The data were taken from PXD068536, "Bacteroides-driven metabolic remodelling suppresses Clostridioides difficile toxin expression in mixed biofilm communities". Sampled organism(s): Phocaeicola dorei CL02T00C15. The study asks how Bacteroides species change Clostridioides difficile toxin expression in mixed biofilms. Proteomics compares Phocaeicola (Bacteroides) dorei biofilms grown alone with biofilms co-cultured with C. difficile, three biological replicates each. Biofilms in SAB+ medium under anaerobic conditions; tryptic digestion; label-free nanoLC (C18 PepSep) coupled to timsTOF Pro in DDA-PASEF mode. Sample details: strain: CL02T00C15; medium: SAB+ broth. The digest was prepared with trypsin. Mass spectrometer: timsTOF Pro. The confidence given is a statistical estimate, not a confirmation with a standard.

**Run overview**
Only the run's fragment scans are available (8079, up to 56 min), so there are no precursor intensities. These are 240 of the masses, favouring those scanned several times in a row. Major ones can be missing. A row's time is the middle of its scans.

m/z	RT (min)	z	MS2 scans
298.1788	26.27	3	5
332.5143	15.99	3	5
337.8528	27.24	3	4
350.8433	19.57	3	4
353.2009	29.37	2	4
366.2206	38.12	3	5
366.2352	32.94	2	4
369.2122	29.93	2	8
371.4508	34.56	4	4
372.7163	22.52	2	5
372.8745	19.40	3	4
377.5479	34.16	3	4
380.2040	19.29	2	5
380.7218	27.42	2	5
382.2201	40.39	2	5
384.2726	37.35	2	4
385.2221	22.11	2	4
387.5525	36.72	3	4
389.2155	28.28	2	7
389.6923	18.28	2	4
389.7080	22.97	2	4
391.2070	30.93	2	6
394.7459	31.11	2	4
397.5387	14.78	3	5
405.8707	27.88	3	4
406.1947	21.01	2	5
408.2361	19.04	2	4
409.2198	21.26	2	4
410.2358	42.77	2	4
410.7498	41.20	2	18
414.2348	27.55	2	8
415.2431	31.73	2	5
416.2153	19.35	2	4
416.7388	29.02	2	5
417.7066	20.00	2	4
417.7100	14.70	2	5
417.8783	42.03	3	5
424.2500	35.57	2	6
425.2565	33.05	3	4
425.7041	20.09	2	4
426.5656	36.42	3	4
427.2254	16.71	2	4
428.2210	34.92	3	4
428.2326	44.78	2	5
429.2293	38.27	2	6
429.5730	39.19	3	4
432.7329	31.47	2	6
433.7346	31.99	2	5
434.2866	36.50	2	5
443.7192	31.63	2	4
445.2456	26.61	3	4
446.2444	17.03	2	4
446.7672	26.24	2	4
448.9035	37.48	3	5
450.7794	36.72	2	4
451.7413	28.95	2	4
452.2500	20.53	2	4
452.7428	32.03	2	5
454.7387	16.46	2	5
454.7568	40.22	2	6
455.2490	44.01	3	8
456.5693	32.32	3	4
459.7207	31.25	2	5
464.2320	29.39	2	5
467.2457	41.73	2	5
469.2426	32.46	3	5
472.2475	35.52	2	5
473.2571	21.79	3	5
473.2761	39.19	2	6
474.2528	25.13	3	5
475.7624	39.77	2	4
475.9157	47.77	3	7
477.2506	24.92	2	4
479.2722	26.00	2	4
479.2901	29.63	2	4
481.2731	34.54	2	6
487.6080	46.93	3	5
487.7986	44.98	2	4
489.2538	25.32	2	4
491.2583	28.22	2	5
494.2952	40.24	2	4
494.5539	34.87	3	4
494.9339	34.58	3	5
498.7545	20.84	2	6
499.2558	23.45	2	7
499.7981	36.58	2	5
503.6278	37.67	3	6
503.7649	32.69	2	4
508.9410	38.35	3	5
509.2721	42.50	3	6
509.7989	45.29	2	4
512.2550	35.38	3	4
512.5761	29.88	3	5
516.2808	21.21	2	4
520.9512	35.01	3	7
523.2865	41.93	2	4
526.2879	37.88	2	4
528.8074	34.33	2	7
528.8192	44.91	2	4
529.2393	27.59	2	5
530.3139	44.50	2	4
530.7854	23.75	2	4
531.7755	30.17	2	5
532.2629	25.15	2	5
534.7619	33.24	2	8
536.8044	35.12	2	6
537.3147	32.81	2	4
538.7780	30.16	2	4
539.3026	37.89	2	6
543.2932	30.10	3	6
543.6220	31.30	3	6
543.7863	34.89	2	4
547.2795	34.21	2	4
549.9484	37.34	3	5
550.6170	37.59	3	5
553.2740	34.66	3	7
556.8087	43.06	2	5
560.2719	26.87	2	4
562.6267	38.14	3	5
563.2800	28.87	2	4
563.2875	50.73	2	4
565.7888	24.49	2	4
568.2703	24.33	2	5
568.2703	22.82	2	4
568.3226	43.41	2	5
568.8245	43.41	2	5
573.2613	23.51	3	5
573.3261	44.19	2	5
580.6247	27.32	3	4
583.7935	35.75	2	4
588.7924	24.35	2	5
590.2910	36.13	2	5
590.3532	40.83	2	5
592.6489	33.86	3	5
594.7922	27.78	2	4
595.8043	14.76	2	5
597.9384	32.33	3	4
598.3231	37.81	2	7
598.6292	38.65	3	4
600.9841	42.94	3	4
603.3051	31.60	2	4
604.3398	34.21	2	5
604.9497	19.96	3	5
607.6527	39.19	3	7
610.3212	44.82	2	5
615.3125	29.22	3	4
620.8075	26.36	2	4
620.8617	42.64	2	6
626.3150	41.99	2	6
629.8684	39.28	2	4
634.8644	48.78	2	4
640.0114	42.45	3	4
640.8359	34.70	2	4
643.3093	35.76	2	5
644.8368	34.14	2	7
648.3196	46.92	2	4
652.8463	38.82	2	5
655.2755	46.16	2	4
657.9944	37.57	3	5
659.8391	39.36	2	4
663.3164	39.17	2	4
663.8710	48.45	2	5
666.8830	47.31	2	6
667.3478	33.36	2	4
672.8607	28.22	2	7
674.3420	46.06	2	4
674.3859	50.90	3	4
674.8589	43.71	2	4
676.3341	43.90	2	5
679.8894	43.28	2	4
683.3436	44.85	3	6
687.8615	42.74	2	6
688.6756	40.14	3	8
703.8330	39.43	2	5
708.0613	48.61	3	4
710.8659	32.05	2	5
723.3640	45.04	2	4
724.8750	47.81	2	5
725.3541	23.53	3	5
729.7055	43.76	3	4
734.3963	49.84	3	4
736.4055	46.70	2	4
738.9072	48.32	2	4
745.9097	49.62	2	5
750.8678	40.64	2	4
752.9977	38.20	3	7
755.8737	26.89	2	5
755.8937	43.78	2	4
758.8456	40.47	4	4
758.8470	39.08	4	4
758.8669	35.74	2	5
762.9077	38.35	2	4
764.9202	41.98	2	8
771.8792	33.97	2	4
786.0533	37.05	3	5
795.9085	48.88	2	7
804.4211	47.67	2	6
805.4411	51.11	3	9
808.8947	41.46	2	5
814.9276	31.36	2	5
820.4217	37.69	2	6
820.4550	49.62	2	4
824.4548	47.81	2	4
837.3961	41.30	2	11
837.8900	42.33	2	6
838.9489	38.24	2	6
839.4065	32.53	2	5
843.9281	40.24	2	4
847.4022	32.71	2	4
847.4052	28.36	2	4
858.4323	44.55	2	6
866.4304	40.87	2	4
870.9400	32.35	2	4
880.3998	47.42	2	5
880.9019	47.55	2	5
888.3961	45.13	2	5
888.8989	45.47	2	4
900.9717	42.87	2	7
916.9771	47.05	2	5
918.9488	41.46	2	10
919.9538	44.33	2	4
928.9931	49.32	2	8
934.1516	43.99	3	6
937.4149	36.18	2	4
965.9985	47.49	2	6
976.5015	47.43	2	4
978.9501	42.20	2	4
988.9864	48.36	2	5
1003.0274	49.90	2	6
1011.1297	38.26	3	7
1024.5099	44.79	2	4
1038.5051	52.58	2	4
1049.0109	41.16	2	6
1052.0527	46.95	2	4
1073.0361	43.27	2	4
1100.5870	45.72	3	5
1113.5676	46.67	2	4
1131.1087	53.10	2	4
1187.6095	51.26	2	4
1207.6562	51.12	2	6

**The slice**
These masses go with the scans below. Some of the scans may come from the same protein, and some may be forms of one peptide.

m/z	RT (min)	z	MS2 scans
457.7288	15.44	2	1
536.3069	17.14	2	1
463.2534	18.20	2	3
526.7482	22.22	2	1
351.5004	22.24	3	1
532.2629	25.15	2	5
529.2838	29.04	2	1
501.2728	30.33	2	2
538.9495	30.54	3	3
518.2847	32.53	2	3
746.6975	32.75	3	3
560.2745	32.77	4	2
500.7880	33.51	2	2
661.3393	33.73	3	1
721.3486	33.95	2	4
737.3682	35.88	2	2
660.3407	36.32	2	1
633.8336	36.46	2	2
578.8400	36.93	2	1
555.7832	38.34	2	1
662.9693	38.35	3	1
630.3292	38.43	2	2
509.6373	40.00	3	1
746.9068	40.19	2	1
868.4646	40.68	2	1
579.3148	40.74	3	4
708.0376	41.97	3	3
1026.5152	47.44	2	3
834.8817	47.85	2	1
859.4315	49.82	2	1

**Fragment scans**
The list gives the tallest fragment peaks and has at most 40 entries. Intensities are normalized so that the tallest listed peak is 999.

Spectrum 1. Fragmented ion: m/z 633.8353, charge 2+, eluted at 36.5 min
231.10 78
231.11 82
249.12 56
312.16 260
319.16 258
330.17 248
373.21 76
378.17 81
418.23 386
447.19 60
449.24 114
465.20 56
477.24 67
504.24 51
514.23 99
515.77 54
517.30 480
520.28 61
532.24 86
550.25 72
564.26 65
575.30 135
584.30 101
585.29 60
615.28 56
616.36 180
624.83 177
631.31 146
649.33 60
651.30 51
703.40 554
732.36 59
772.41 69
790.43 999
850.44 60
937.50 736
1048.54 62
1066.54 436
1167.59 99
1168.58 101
Proposed peptides:
1) VTEFSSVVVDGK [99%]
Marked peaks:
- y3+, 319.16
- y4+, 418.23
- y5+, 517.30
- y6+, 616.36
- y7+, 703.40
- y8+, 790.43
- y9+, 937.50
- y10+, 1066.54
- y11+, 1167.59
- y11++, 584.30
- b3+, 330.17
- b4+, 477.24
- b5+, 564.26
- b6+, 651.30
- y8-H2O+, 772.41
- y10-H2O+, 1048.54
- y11-H2O++, 575.30
- b3-H2O+, 312.16
- b7-H2O+, 732.36
- a4+, 449.24
- prec-H2O++, 624.83
- int(TE), 231.10
- int(SSVV), 373.21
- int(TEF), 378.17
- int(TEFS), 465.20
- y11+ M+1, 1168.58

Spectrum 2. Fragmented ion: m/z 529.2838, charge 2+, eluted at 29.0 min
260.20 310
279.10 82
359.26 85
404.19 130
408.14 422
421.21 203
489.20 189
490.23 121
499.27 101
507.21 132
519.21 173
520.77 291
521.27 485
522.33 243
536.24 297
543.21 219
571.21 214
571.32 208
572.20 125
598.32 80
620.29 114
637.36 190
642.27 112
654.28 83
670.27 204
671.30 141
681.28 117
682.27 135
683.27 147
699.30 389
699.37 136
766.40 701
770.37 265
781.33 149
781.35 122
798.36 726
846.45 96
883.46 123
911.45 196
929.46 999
Proposed peptides:
1) KYEDYVLK [99%]
Marked peaks:
- y2+, 260.20
- y3+, 359.26
- y4+, 522.33
- y5+, 637.36
- y6+, 766.40
- y7+, 929.46
- b3+, 421.21
- b4+, 536.24
- b5+, 699.30
- b6+, 798.36
- b7+, 911.45
- b3-NH3+, 404.19
- b4-NH3+, 519.21
- b5-H2O+, 681.28
- b5-NH3+, 682.27
- b6-NH3+, 781.35
- a5+, 671.30
- a6+, 770.37
- a7+, 883.46
- prec-NH3++, 520.77
- int(DY), 279.10
- int(YED), 408.14
- int(EDYV), 507.21

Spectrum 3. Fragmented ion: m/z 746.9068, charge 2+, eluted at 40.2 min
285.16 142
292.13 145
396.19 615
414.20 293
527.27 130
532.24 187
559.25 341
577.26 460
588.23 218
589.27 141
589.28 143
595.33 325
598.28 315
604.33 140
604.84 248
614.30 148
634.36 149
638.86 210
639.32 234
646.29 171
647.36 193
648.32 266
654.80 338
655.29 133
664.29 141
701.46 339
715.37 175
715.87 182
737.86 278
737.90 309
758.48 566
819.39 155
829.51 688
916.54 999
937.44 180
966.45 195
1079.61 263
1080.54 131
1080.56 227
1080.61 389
Proposed peptides:
1) EGVQYSAGGGTILLK [90%]
Marked peaks:
- y7+, 701.46
- y8+, 758.48
- y9+, 829.51
- y10+, 916.54
- y11+, 1079.61
- y12++, 604.33
- b4+, 414.20
- b5+, 577.26
- b6+, 664.29
- y12-H2O++, 595.33
- b4-H2O+, 396.19
- b5-H2O+, 559.25
- prec-H2O++, 737.90
- int(GVQ), 285.16
- int(QY), 292.13

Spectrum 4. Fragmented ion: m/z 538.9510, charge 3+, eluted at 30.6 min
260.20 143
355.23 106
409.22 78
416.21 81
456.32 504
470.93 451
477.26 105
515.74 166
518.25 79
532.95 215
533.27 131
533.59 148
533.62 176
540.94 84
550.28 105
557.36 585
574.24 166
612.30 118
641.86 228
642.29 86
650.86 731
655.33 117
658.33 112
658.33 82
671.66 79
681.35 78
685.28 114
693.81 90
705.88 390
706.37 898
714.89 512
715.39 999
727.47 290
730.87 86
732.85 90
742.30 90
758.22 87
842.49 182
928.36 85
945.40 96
Proposed peptides:
1) GEQGDKGTDGLTPVIK [99%]
Marked peaks:
- y2+, 260.20
- y4+, 456.32
- y5+, 557.36
- y7+, 727.47
- y8+, 842.49
- y13++, 650.86
- y14++, 714.89
- b10+, 945.40
- y7-H2O++, 355.23
- y13-H2O++, 641.86
- y14-H2O++, 705.88
- y14-NH3++, 706.37
- b10-NH3+, 928.36
- prec-H2O+++, 532.95
- prec-NH3+++, 533.27

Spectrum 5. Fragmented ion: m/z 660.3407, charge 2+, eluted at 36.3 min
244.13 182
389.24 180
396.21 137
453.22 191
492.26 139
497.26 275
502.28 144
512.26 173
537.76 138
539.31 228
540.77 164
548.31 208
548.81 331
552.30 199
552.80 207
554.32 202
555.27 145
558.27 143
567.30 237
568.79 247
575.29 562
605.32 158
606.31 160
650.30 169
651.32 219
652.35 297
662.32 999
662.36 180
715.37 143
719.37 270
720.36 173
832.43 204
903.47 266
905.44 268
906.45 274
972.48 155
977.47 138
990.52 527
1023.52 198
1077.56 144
Proposed peptides:
1) SEISALNSEIEK [99%]
Marked peaks:
- y3+, 389.24
- y5+, 605.32
- y6+, 719.37
- y7+, 832.43
- y8+, 903.47
- y9+, 990.52
- y10++, 552.30
- b7+, 715.37
- y9-H2O+, 972.48
- y10++ M+1, 552.80

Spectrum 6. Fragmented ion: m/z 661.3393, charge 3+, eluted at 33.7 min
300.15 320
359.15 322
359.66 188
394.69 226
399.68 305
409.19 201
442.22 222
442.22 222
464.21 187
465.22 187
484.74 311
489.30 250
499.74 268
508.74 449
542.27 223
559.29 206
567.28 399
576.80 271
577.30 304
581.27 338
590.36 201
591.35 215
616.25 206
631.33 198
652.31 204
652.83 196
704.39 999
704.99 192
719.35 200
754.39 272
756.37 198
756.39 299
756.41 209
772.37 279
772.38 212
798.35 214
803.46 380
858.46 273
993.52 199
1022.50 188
Proposed peptides:
1) EHPDHTVISYVNTTAAVK [99%]
Marked peaks:
- y5+, 489.30
- y6+, 590.36
- y7+, 704.39
- y8+, 803.46
- y16++, 858.46
- b5+, 616.25
- b6++, 359.15
- b8++, 465.22
- b9++, 508.74
- b7-H2O+, 798.35
- b7-H2O++, 399.68
- b9-H2O++, 499.74
- b10-H2O++, 581.27
- int(SYVN), 464.21

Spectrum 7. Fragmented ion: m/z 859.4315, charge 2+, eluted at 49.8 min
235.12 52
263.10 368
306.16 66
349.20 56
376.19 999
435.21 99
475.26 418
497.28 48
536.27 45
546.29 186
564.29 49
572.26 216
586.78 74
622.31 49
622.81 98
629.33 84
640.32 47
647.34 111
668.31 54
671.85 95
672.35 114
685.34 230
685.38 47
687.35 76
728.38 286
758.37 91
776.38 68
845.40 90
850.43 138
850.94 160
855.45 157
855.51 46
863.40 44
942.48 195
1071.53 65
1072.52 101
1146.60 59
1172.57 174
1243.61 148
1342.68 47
Proposed peptides:
1) DFIVATESGILHEMR [99%]
Marked peaks:
- y2+, 306.16
- y4+, 572.26
- y5+, 685.34
- y7+, 855.45
- y8+, 942.48
- y9+, 1071.53
- y9++, 536.27
- y10+, 1172.57
- y10++, 586.78
- y11+, 1243.61
- y11++, 622.31
- y12+, 1342.68
- y12++, 671.85
- y13++, 728.38
- b2+, 263.10
- b3+, 376.19
- b4+, 475.26
- b5+, 546.29
- b6+, 647.34
- b7+, 776.38
- b8+, 863.40
- b11+, 1146.60
- y5-NH3+, 668.31
- b6-H2O+, 629.33
- b7-H2O+, 758.37
- b8-H2O+, 845.40
- prec-H2O++, 850.43
- y12++ M+1, 672.35
- prec-H2O++ M+1, 850.94

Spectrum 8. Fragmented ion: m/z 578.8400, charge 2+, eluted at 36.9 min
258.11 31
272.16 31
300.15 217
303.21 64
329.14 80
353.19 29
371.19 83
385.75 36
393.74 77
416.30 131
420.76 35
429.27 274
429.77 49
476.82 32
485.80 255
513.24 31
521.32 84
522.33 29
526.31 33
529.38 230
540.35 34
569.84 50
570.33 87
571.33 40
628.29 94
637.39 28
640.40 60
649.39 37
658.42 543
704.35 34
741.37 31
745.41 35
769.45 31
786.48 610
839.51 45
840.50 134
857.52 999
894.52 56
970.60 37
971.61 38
Proposed peptides:
1) DAIAQEILKR [99%]
Marked peaks:
- y2+, 303.21
- y3+, 416.30
- y4+, 529.38
- y5+, 658.42
- y6+, 786.48
- y6++, 393.74
- y7+, 857.52
- y7++, 429.27
- y8+, 970.60
- y8++, 485.80
- y9++, 521.32
- b3+, 300.15
- b4+, 371.19
- b6+, 628.29
- b7+, 741.37
- y6-NH3+, 769.45
- y7-H2O+, 839.51
- y7-NH3+, 840.50
- a3+, 272.16
- prec-H2O++, 569.84
- int(QE), 258.11
- int(AQE), 329.14
- y8+ M+1, 971.61

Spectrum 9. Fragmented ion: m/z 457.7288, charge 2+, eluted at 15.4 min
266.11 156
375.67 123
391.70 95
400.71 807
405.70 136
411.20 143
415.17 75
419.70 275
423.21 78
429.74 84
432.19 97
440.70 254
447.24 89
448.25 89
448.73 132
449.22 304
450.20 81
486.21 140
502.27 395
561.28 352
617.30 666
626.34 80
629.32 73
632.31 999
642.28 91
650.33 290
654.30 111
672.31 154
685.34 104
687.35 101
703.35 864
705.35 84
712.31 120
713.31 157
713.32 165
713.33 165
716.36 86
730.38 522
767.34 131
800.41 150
Proposed peptides:
1) NPAANYHK [99%]
Marked peaks:
- y3+, 447.24
- y4+, 561.28
- y5+, 632.31
- y6+, 703.35
- y7+, 800.41
- y7++, 400.71
- b3-NH3+, 266.11
- b7-H2O++, 375.67
- prec-NH3++, 449.22
- int(ANYH), 486.21
- int(PAANYH), 654.30

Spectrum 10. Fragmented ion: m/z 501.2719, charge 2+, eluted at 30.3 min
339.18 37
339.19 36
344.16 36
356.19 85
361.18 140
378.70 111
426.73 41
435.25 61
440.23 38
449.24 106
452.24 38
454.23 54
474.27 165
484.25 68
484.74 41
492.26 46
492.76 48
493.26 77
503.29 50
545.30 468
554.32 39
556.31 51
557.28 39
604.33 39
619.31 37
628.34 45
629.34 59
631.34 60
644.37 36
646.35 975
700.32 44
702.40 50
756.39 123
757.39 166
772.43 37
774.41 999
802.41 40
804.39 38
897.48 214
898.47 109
Proposed peptides:
1) NLQTALGER [99%]
Marked peaks:
- y3+, 361.18
- y4+, 474.27
- y5+, 545.30
- y6+, 646.35
- y7+, 774.41
- b3+, 356.19
- y3-NH3+, 344.16
- y6-H2O+, 628.34
- y7-H2O+, 756.39
- y7-H2O++, 378.70
- y8-H2O++, 435.25
- prec-H2O++, 492.26
- prec-NH3++, 492.76

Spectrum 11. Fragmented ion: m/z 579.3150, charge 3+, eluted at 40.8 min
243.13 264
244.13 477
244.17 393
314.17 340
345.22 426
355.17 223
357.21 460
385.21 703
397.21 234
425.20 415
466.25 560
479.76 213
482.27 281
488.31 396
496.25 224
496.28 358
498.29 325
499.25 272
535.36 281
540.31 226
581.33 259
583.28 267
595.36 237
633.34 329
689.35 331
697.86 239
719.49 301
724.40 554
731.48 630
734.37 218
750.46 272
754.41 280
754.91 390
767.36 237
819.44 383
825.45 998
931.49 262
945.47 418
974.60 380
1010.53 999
Proposed peptides:
1) VELEAAINATEIHTPK [99%]
Marked peaks:
- y2+, 244.17
- y3+, 345.22
- y4+, 482.27
- y5+, 595.36
- y6+, 724.40
- y7+, 825.45
- y9+, 1010.53
- y12++, 633.34
- y13++, 697.86
- y14++, 754.41
- y13-NH3++, 689.35
- int(LEA), 314.17
- int(LEAA), 385.21

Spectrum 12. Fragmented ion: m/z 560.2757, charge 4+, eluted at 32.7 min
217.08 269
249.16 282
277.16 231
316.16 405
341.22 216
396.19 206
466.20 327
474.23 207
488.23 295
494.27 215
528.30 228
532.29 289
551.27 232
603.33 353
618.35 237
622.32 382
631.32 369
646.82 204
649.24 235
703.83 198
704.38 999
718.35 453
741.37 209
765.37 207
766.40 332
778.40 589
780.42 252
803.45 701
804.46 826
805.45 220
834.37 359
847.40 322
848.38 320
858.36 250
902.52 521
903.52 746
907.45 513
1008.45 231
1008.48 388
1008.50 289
Proposed peptides:
1) IGKPYSGEDPAYIESPYSHK [90%]
Marked peaks:
- y5+, 631.32
- y6+, 718.35
- y7+, 847.40
- y12++, 703.83
- b9++, 474.23

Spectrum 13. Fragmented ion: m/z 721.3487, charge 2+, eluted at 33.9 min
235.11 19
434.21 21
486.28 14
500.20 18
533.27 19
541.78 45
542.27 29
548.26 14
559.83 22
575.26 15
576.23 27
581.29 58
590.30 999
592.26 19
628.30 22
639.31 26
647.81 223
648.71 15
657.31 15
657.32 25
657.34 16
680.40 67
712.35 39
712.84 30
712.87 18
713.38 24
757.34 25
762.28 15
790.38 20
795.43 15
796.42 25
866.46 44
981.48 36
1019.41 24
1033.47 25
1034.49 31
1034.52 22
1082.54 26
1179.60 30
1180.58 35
Proposed peptides:
1) FDPTDADKEYLK [99%]
Marked peaks:
- y5+, 680.40
- y6+, 795.43
- y7+, 866.46
- y8+, 981.48
- y9+, 1082.54
- y9++, 541.78
- y10+, 1179.60
- y10++, 590.30
- y11++, 647.81
- b5+, 576.23
- b7+, 762.28
- b9+, 1019.41
- y10-H2O++, 581.29
- y11-NH3++, 639.31
- a2+, 235.11
- prec-H2O++, 712.35
- prec-NH3++, 712.84

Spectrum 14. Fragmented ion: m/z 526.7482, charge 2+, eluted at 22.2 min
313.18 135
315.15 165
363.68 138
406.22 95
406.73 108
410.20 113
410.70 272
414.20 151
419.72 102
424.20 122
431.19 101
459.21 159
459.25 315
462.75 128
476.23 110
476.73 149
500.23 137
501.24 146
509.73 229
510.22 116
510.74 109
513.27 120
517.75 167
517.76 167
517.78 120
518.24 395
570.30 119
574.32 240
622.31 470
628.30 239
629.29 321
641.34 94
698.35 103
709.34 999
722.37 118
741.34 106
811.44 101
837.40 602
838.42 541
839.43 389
Proposed peptides:
1) TNQSYFHR [99%]
Marked peaks:
- y3+, 459.25
- y4+, 622.31
- y5+, 709.34
- y6+, 837.40
- y7++, 476.23
- b4+, 431.19
- y6-H2O++, 410.20
- y6-NH3++, 410.70
- prec-H2O++, 517.75
- prec-NH3++, 518.24

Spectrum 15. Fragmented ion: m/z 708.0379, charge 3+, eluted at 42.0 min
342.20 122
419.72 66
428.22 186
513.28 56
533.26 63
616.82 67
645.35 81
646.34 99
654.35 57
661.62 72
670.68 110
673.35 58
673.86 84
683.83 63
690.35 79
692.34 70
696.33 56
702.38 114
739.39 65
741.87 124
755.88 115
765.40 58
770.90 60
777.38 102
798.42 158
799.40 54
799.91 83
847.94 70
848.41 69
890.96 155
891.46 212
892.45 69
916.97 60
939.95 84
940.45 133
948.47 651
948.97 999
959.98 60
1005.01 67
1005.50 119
Proposed peptides:
1) LIDGQLVQHGNGIMLDGDVK [99%]
Marked peaks:
- y5+, 533.26
- y6+, 646.34
- y7+, 777.38
- y13++, 692.34
- y14++, 741.87
- y15++, 798.42
- y17++, 890.96
- y18++, 948.47
- y19++, 1005.01
- b3+, 342.20
- b12++, 616.82
- b13++, 673.35
- y13-NH3++, 683.83
- y18-NH3++, 939.95
- y17++ M+1, 891.46
- y18-NH3++ M+1, 940.45
- y18++ M+1, 948.97

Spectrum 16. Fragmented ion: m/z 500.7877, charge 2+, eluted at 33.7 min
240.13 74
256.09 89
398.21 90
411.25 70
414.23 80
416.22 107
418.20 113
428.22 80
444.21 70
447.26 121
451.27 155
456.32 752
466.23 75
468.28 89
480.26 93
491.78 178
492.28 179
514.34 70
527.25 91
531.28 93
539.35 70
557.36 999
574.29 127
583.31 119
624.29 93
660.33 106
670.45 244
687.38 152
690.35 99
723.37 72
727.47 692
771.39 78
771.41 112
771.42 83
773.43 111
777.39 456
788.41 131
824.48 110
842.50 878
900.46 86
Relative to scan 4, the neutral mass is about 614.27 Da lighter. Recurring here: that scan's y4+, y5+, y7+ and y8+.
Proposed peptides:
1) GTDGLTPVIK [99%]
Marked peaks:
- y4+, 456.32
- y5+, 557.36
- y6+, 670.45
- y7+, 727.47
- y8+, 842.50
- b5+, 444.21
- y5-H2O+, 539.35
- y8-H2O+, 824.48
- b3-H2O+, 256.09
- b6-H2O+, 527.25
- b7-H2O+, 624.29
- b8-H2O+, 723.37
- a5+, 416.22
- prec-H2O++, 491.78
- prec-H2O++ M+1, 492.28

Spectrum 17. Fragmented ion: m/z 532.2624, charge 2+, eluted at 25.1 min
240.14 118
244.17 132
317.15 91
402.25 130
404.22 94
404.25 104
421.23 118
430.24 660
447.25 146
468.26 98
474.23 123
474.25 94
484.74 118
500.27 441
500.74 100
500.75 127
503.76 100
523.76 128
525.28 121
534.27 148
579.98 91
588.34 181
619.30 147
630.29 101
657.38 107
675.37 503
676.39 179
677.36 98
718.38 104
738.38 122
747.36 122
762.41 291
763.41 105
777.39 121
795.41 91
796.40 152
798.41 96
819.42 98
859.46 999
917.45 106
Proposed peptides:
1) GM(ox)PSSSVLGGR [99%]
Marked peaks:
- y4+, 402.25
- y6+, 588.34
- y7+, 675.37
- y8+, 762.41
- y9+, 859.46
- y9++, 430.24
- y7-H2O+, 657.38
- y9-H2O++, 421.23

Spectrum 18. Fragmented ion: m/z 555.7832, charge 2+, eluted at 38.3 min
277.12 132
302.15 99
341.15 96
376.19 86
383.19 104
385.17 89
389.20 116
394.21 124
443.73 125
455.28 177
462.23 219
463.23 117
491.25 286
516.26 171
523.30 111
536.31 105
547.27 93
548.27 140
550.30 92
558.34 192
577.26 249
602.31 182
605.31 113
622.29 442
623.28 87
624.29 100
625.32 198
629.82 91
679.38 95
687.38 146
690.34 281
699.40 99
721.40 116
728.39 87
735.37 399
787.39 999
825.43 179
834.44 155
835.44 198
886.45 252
Proposed peptides:
1) EFVLMSQEK [98%]
Marked peaks:
- y4+, 491.25
- y5+, 622.29
- y6+, 735.37
- y7+, 834.44
- b2+, 277.12
- b3+, 376.19
- b5-H2O+, 602.31
- prec-NH3++, 547.27

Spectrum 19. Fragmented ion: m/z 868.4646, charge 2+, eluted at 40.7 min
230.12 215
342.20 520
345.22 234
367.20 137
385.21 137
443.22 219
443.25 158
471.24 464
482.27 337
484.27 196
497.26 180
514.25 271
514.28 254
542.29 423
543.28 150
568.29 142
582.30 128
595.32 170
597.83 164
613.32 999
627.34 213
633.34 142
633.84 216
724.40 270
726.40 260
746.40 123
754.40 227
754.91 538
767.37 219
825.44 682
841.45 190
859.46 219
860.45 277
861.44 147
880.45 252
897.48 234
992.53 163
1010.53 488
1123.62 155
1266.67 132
The same neutral mass as scan 11, at another charge and at about the same time. Shared peaks include that scan's y3+, y4+, y6+, y7+, y9+, y12++ and y14++.
Proposed peptides:
1) VELEAAINATEIHTPK [99%]
Marked peaks:
- y3+, 345.22
- y4+, 482.27
- y6+, 724.40
- y7+, 825.44
- y9+, 1010.53
- y10+, 1123.62
- y11++, 597.83
- y12++, 633.34
- y14++, 754.40
- b3+, 342.20
- b4+, 471.24
- b5+, 542.29
- b6+, 613.32
- b7+, 726.40
- y9-H2O+, 992.53
- y9-NH3++, 497.26
- b6-H2O+, 595.32
- a4+, 443.25
- prec-H2O++, 859.46
- int(LEAA), 385.21
- int(ELEA), 443.22

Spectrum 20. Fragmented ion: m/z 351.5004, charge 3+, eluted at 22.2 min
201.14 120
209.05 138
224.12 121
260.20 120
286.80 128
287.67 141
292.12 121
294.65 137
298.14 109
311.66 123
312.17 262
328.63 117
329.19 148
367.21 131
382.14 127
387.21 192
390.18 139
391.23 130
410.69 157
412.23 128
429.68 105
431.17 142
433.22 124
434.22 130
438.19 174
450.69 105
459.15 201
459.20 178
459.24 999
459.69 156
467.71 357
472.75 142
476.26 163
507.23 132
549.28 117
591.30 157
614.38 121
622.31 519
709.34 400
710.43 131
Same neutral mass as scan 14, in a different charge state and at about the same time. The peaks in common include that scan's y3+, y4+ and y5+.
Proposed peptides:
1) TNQSYFHR [95%]
Marked peaks:
- y2+, 312.17
- y3+, 459.24
- y4+, 622.31
- y4++, 311.66
- y5+, 709.34
- y6-NH3++, 410.69
- y7-NH3++, 467.71

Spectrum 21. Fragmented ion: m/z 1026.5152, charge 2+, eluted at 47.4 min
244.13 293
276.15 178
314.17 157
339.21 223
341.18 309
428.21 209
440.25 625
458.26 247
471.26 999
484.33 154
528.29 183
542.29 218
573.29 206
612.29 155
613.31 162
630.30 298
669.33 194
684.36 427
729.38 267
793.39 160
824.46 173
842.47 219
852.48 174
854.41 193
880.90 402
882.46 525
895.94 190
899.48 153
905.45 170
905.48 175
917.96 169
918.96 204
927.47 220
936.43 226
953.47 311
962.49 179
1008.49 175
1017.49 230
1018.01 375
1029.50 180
Proposed peptides:
1) AVSTVN(deam)GVLGEAVGQMYVEK [98%]
Marked peaks:
- y2+, 276.15
- y5+, 669.33
- y7+, 854.41
- y8+, 953.47
- b5+, 458.26
- b6+, 573.29
- b7+, 630.30
- b8+, 729.38
- b9+, 842.47
- b10+, 899.48
- b4-H2O+, 341.18
- b5-H2O+, 440.25
- b7-H2O+, 612.29
- b9-H2O+, 824.46
- b10-NH3+, 882.46
- prec-NH3++, 1018.01

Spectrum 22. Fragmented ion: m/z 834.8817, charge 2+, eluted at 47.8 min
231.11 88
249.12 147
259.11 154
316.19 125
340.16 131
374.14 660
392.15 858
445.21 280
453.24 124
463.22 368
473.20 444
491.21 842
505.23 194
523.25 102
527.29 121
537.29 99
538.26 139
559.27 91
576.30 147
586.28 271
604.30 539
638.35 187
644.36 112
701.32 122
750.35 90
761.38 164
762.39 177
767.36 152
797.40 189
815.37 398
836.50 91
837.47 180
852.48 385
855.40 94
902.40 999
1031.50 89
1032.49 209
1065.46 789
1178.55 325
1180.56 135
Proposed peptides:
1) EFDVLYSNYEFSR [99%]
Marked peaks:
- y4+, 538.26
- y5+, 701.32
- y6+, 815.37
- y7+, 902.40
- y8+, 1065.46
- y9+, 1178.55
- b3+, 392.15
- b4+, 491.21
- b5+, 604.30
- b6+, 767.36
- b2-H2O+, 259.11
- b3-H2O+, 374.14
- b4-H2O+, 473.20
- b5-H2O+, 586.28
- a2+, 249.12
- a4+, 463.22
- a5+, 576.30

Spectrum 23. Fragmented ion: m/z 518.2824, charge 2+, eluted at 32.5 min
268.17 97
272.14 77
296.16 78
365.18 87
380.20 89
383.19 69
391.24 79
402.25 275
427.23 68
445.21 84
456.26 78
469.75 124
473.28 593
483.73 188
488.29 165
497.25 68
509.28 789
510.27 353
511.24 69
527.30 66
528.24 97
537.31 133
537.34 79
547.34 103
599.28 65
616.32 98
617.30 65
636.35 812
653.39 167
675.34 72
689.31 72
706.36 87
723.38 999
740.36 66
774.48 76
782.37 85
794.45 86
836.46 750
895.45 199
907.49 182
Proposed peptides: none found

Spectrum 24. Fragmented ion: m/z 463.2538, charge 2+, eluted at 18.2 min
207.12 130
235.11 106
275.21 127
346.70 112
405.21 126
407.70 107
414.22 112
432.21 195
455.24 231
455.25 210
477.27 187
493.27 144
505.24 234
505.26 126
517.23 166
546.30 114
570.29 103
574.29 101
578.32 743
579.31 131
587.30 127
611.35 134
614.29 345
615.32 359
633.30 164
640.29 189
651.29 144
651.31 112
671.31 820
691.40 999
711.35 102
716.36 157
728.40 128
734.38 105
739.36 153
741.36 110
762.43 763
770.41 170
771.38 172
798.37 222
Proposed peptides:
1) YAITSDKK [99%]
Marked peaks:
- y2+, 275.21
- y4+, 477.27
- y5+, 578.32
- y6+, 691.40
- y7+, 762.43
- b2+, 235.11
- b6+, 651.29
- b6-H2O+, 633.30
- a2+, 207.12
- int(TSDK), 432.21

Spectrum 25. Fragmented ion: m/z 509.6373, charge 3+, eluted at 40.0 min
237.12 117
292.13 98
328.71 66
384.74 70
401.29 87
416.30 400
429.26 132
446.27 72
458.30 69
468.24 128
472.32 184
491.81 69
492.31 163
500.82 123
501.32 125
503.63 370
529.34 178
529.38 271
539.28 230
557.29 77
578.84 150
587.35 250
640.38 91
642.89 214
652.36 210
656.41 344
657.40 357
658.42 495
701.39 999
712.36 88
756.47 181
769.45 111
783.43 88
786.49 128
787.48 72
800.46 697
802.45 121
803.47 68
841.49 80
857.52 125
Relative to scan 8, this peptide measures about 370.22 Da heavier. Recurring here: scan 8's y3+, y4+, y5+, y6+, y7+ and y7++.
Proposed peptides:
1) EIKDAIAQEILKR [99%]
Marked peaks:
- y3+, 416.30
- y4+, 529.38
- y5+, 658.42
- y6+, 786.49
- y7+, 857.52
- y7++, 429.26
- y10++, 578.84
- y11++, 642.89
- b5+, 557.29
- y6-NH3+, 769.45
- y6-H2O++, 384.74
- b4-H2O+, 468.24
- b5-H2O+, 539.28
- b6-H2O+, 652.36
- prec-H2O+++, 503.63

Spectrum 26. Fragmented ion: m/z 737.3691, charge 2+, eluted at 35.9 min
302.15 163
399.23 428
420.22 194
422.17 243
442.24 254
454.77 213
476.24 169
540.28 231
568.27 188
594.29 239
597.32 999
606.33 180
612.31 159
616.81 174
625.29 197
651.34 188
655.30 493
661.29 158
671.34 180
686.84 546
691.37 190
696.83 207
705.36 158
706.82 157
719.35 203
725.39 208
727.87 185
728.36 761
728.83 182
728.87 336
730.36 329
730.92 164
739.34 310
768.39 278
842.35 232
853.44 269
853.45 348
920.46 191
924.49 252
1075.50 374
Proposed peptides:
1) TPVTGSYIDYTTR [90%]
Marked peaks:
- y4+, 540.28
- y5+, 655.30
- y6+, 768.39
- y9+, 1075.50
- y12++, 686.84
- b4+, 399.23
- prec-H2O++, 728.36

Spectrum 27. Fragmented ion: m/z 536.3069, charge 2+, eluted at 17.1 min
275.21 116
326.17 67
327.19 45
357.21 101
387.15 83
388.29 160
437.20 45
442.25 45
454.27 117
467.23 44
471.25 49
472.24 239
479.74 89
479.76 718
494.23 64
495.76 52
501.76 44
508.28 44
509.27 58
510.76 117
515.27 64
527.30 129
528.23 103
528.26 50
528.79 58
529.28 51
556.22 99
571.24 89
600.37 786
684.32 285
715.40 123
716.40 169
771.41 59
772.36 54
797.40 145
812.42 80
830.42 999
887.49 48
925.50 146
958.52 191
Proposed peptides:
1) LKDDPDLKK [99%]
Marked peaks:
- y2+, 275.21
- y3+, 388.29
- y5+, 600.37
- y6+, 715.40
- y7+, 830.42
- y8+, 958.52
- y8++, 479.76
- b3+, 357.21
- b4+, 472.24
- b6+, 684.32
- b7+, 797.40
- b8+, 925.50
- y7-H2O+, 812.42
- y8-NH3++, 471.25
- prec-H2O++, 527.30
- int(PDLK), 454.27

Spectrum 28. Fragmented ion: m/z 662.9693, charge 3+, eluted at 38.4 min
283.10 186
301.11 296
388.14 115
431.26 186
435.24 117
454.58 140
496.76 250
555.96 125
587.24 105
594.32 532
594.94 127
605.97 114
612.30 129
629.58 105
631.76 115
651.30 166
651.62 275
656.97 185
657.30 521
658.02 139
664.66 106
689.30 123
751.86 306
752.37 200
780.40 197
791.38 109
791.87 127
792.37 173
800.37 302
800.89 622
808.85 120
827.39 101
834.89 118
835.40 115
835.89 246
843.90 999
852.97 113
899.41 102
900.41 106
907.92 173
Proposed peptides:
1) DGESPHIGENGNWYIGNK [60%]
Marked peaks:
- y4+, 431.26
- y5+, 594.32
- y6+, 780.40
- y16++, 907.92
- y14-NH3++, 791.38
- y15-NH3++, 834.89
- y16-NH3++, 899.41
- prec-H2O+++, 656.97
- prec-NH3+++, 657.30
- int(GEN-H2O), 283.10
- int(GEN), 301.11
- int(SPHI), 435.24
- y14-NH3++ M+1, 791.87
- y14-NH3++ M+2, 792.37

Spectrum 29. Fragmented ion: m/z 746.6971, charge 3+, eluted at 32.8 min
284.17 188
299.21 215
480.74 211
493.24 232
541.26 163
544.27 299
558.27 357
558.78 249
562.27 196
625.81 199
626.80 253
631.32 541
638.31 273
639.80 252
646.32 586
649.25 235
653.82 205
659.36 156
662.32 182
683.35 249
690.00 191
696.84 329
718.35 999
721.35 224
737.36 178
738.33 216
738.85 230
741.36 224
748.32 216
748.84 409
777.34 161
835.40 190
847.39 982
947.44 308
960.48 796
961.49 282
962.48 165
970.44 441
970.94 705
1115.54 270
The same neutral mass as scan 12, at another charge and at about the same time. The peaks in common include scan 12's y5+, y6+ and y7+.
Proposed peptides:
1) IGKPYSGEDPAYIESPYSHK [90%]
Marked peaks:
- y2+, 284.17
- y5+, 631.32
- y6+, 718.35
- y7+, 847.39
- y8+, 960.48
- y8++, 480.74
- y9++, 562.27
- y11++, 646.32
- y17++, 970.44
- b3+, 299.21
- b9+, 947.44
- b11+, 1115.54
- b11++, 558.27
- b12++, 639.80
- int(PYSGED), 649.25
- y17++ M+1, 970.94

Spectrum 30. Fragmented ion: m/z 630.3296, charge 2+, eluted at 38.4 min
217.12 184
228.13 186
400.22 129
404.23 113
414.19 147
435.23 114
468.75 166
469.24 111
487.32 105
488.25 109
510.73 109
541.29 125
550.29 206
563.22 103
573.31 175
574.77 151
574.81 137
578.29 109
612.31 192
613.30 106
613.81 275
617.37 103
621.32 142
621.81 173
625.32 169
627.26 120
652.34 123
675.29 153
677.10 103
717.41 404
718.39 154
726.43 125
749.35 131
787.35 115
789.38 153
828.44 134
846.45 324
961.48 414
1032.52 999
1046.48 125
Proposed peptides:
1) NLADETEQLVK [99%]
Marked peaks:
- y4+, 487.32
- y6+, 717.41
- y7+, 846.45
- y8+, 961.48
- y9+, 1032.52
- y10++, 573.31
- b2+, 228.13
- b4+, 414.19
- y7-H2O+, 828.44
- b6-NH3+, 627.26
- prec-H2O++, 621.32
- prec-NH3++, 621.81

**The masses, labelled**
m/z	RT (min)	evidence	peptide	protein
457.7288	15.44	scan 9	NPAANYHK	M13 family metallopeptidase (A0AA95HMT6)
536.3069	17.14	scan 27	LKDDPDLKK	PDZ domain-containing protein (A0AB35C295)
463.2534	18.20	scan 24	YAITSDKK	nadA
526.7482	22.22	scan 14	TNQSYFHR	Glycoside hydrolase family 88 protein (A0AA95HLW0)
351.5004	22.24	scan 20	TNQSYFHR	Glycoside hydrolase family 88 protein (A0AA95HLW0)
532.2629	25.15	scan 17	GM(ox)PSSSVLGGR	Type VI secretion system needle protein Hcp (A0A076IVQ2)
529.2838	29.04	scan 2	KYEDYVLK	Glycoside hydrolase family 88 protein (A0AA95HLW0)
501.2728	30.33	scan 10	NLQTALGER	M13 family metallopeptidase (A0AA95HMT6)
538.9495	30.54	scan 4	GEQGDKGTDGLTPVIK	Collagen-like protein (A0A5M5ZZU5)
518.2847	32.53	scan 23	unassigned	-
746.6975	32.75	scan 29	IGKPYSGEDPAYIESPYSHK	Peptidase M75 (A0A858XLF7)
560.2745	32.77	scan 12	IGKPYSGEDPAYIESPYSHK	Peptidase M75 (A0A858XLF7)
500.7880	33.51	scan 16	GTDGLTPVIK	Collagen-like protein (A0A5M5ZZU5)
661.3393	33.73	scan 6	EHPDHTVISYVNTTAAVK	nadA
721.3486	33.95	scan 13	FDPTDADKEYLK	DUF4374 domain-containing protein (A0AA95HMH8)
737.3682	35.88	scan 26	TPVTGSYIDYTTR	Glpgli family protein (A0A858XRV5)
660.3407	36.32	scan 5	SEISALNSEIEK	Septum formation initiator family protein (A0A076J1H5)
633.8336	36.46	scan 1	VTEFSSVVVDGK	DUF4374 domain-containing protein (A0AA95HMH8)
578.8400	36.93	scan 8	DAIAQEILKR	PDZ domain-containing protein (A0AB35C295)
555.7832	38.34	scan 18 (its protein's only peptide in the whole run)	EFVLMSQEK	DUF4252 domain-containing protein (A0A076IUE9) (rests on one peptide)
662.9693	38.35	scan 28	DGESPHIGENGNWYIGNK (uncertain)	Collagen-like protein (A0A5M5ZZU5) (or a close relative), if the peptide is right
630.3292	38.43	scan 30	NLADETEQLVK	Peptidase M75 (A0A858XLF7)
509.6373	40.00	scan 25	EIKDAIAQEILKR	PDZ domain-containing protein (A0AB35C295)
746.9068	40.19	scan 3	EGVQYSAGGGTILLK	Glpgli family protein (A0A858XRV5)
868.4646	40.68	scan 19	VELEAAINATEIHTPK	fabD
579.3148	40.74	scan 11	VELEAAINATEIHTPK	fabD
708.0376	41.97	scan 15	LIDGQLVQHGNGIMLDGDVK	DUF4374 domain-containing protein (A0AA95HMH8)
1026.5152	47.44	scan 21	AVSTVN(deam)GVLGEAVGQMYVEK	M13 family metallopeptidase (A0AA95HMT6)
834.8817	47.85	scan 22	EFDVLYSNYEFSR	Type VI secretion system needle protein Hcp (A0A076IVQ2)
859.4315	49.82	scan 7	DFIVATESGILHEMR	nadA

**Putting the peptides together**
- Scans 1, 13 and 15: 3 peptides of DUF4374 domain-containing protein (QNN11_04195, A0AA95HMH8). These scans cover residues 110-129, 159-170 and 244-255 of its 459 residues.
- Scans 2, 14 and 20: 2 peptides of Glycoside hydrolase family 88 protein (QNN11_02930, A0AA95HLW0). These scans cover residues 99-106 and 115-122 of its 432 residues.
- Scans 3 and 26: 2 peptides of Glpgli family protein (GKD17_19135, A0A858XRV5). These scans cover residues 84-96 and 244-258 of its 568 residues.
- Scans 4 and 16: 2 peptides of Collagen-like protein (CE91St7_24380, A0A5M5ZZU5). These scans cover residues 292-307 of its 932 residues. Scan 28 may belong here too.
- Scans 6, 7 and 24: 3 peptides of Quinolinate synthase (nadA, A0A0K2HGG7). These scans cover residues 119-136 and 237-259 of its 330 residues.
- Scans 8, 25 and 27: 3 peptides of PDZ domain-containing protein (KSU80_03210, A0AB35C295). These scans cover residues 513-525 and 537-545 of its 564 residues.
- Scans 9, 10 and 21: 3 peptides of M13 family metallopeptidase (QNN11_06735, A0AA95HMT6). These scans cover residues 245-252, 350-369 and 385-393 of its 678 residues.
- Scans 12, 29 and 30: 2 peptides of Peptidase M75 (GKD17_08510, A0A858XLF7). These scans cover residues 61-71 and 278-297 of its 393 residues.
- Scans 17 and 22: 2 peptides of Type VI secretion system needle protein Hcp (DWW04_19300, A0A076IVQ2). These scans cover residues 13-25 and 31-41 of its 131 residues.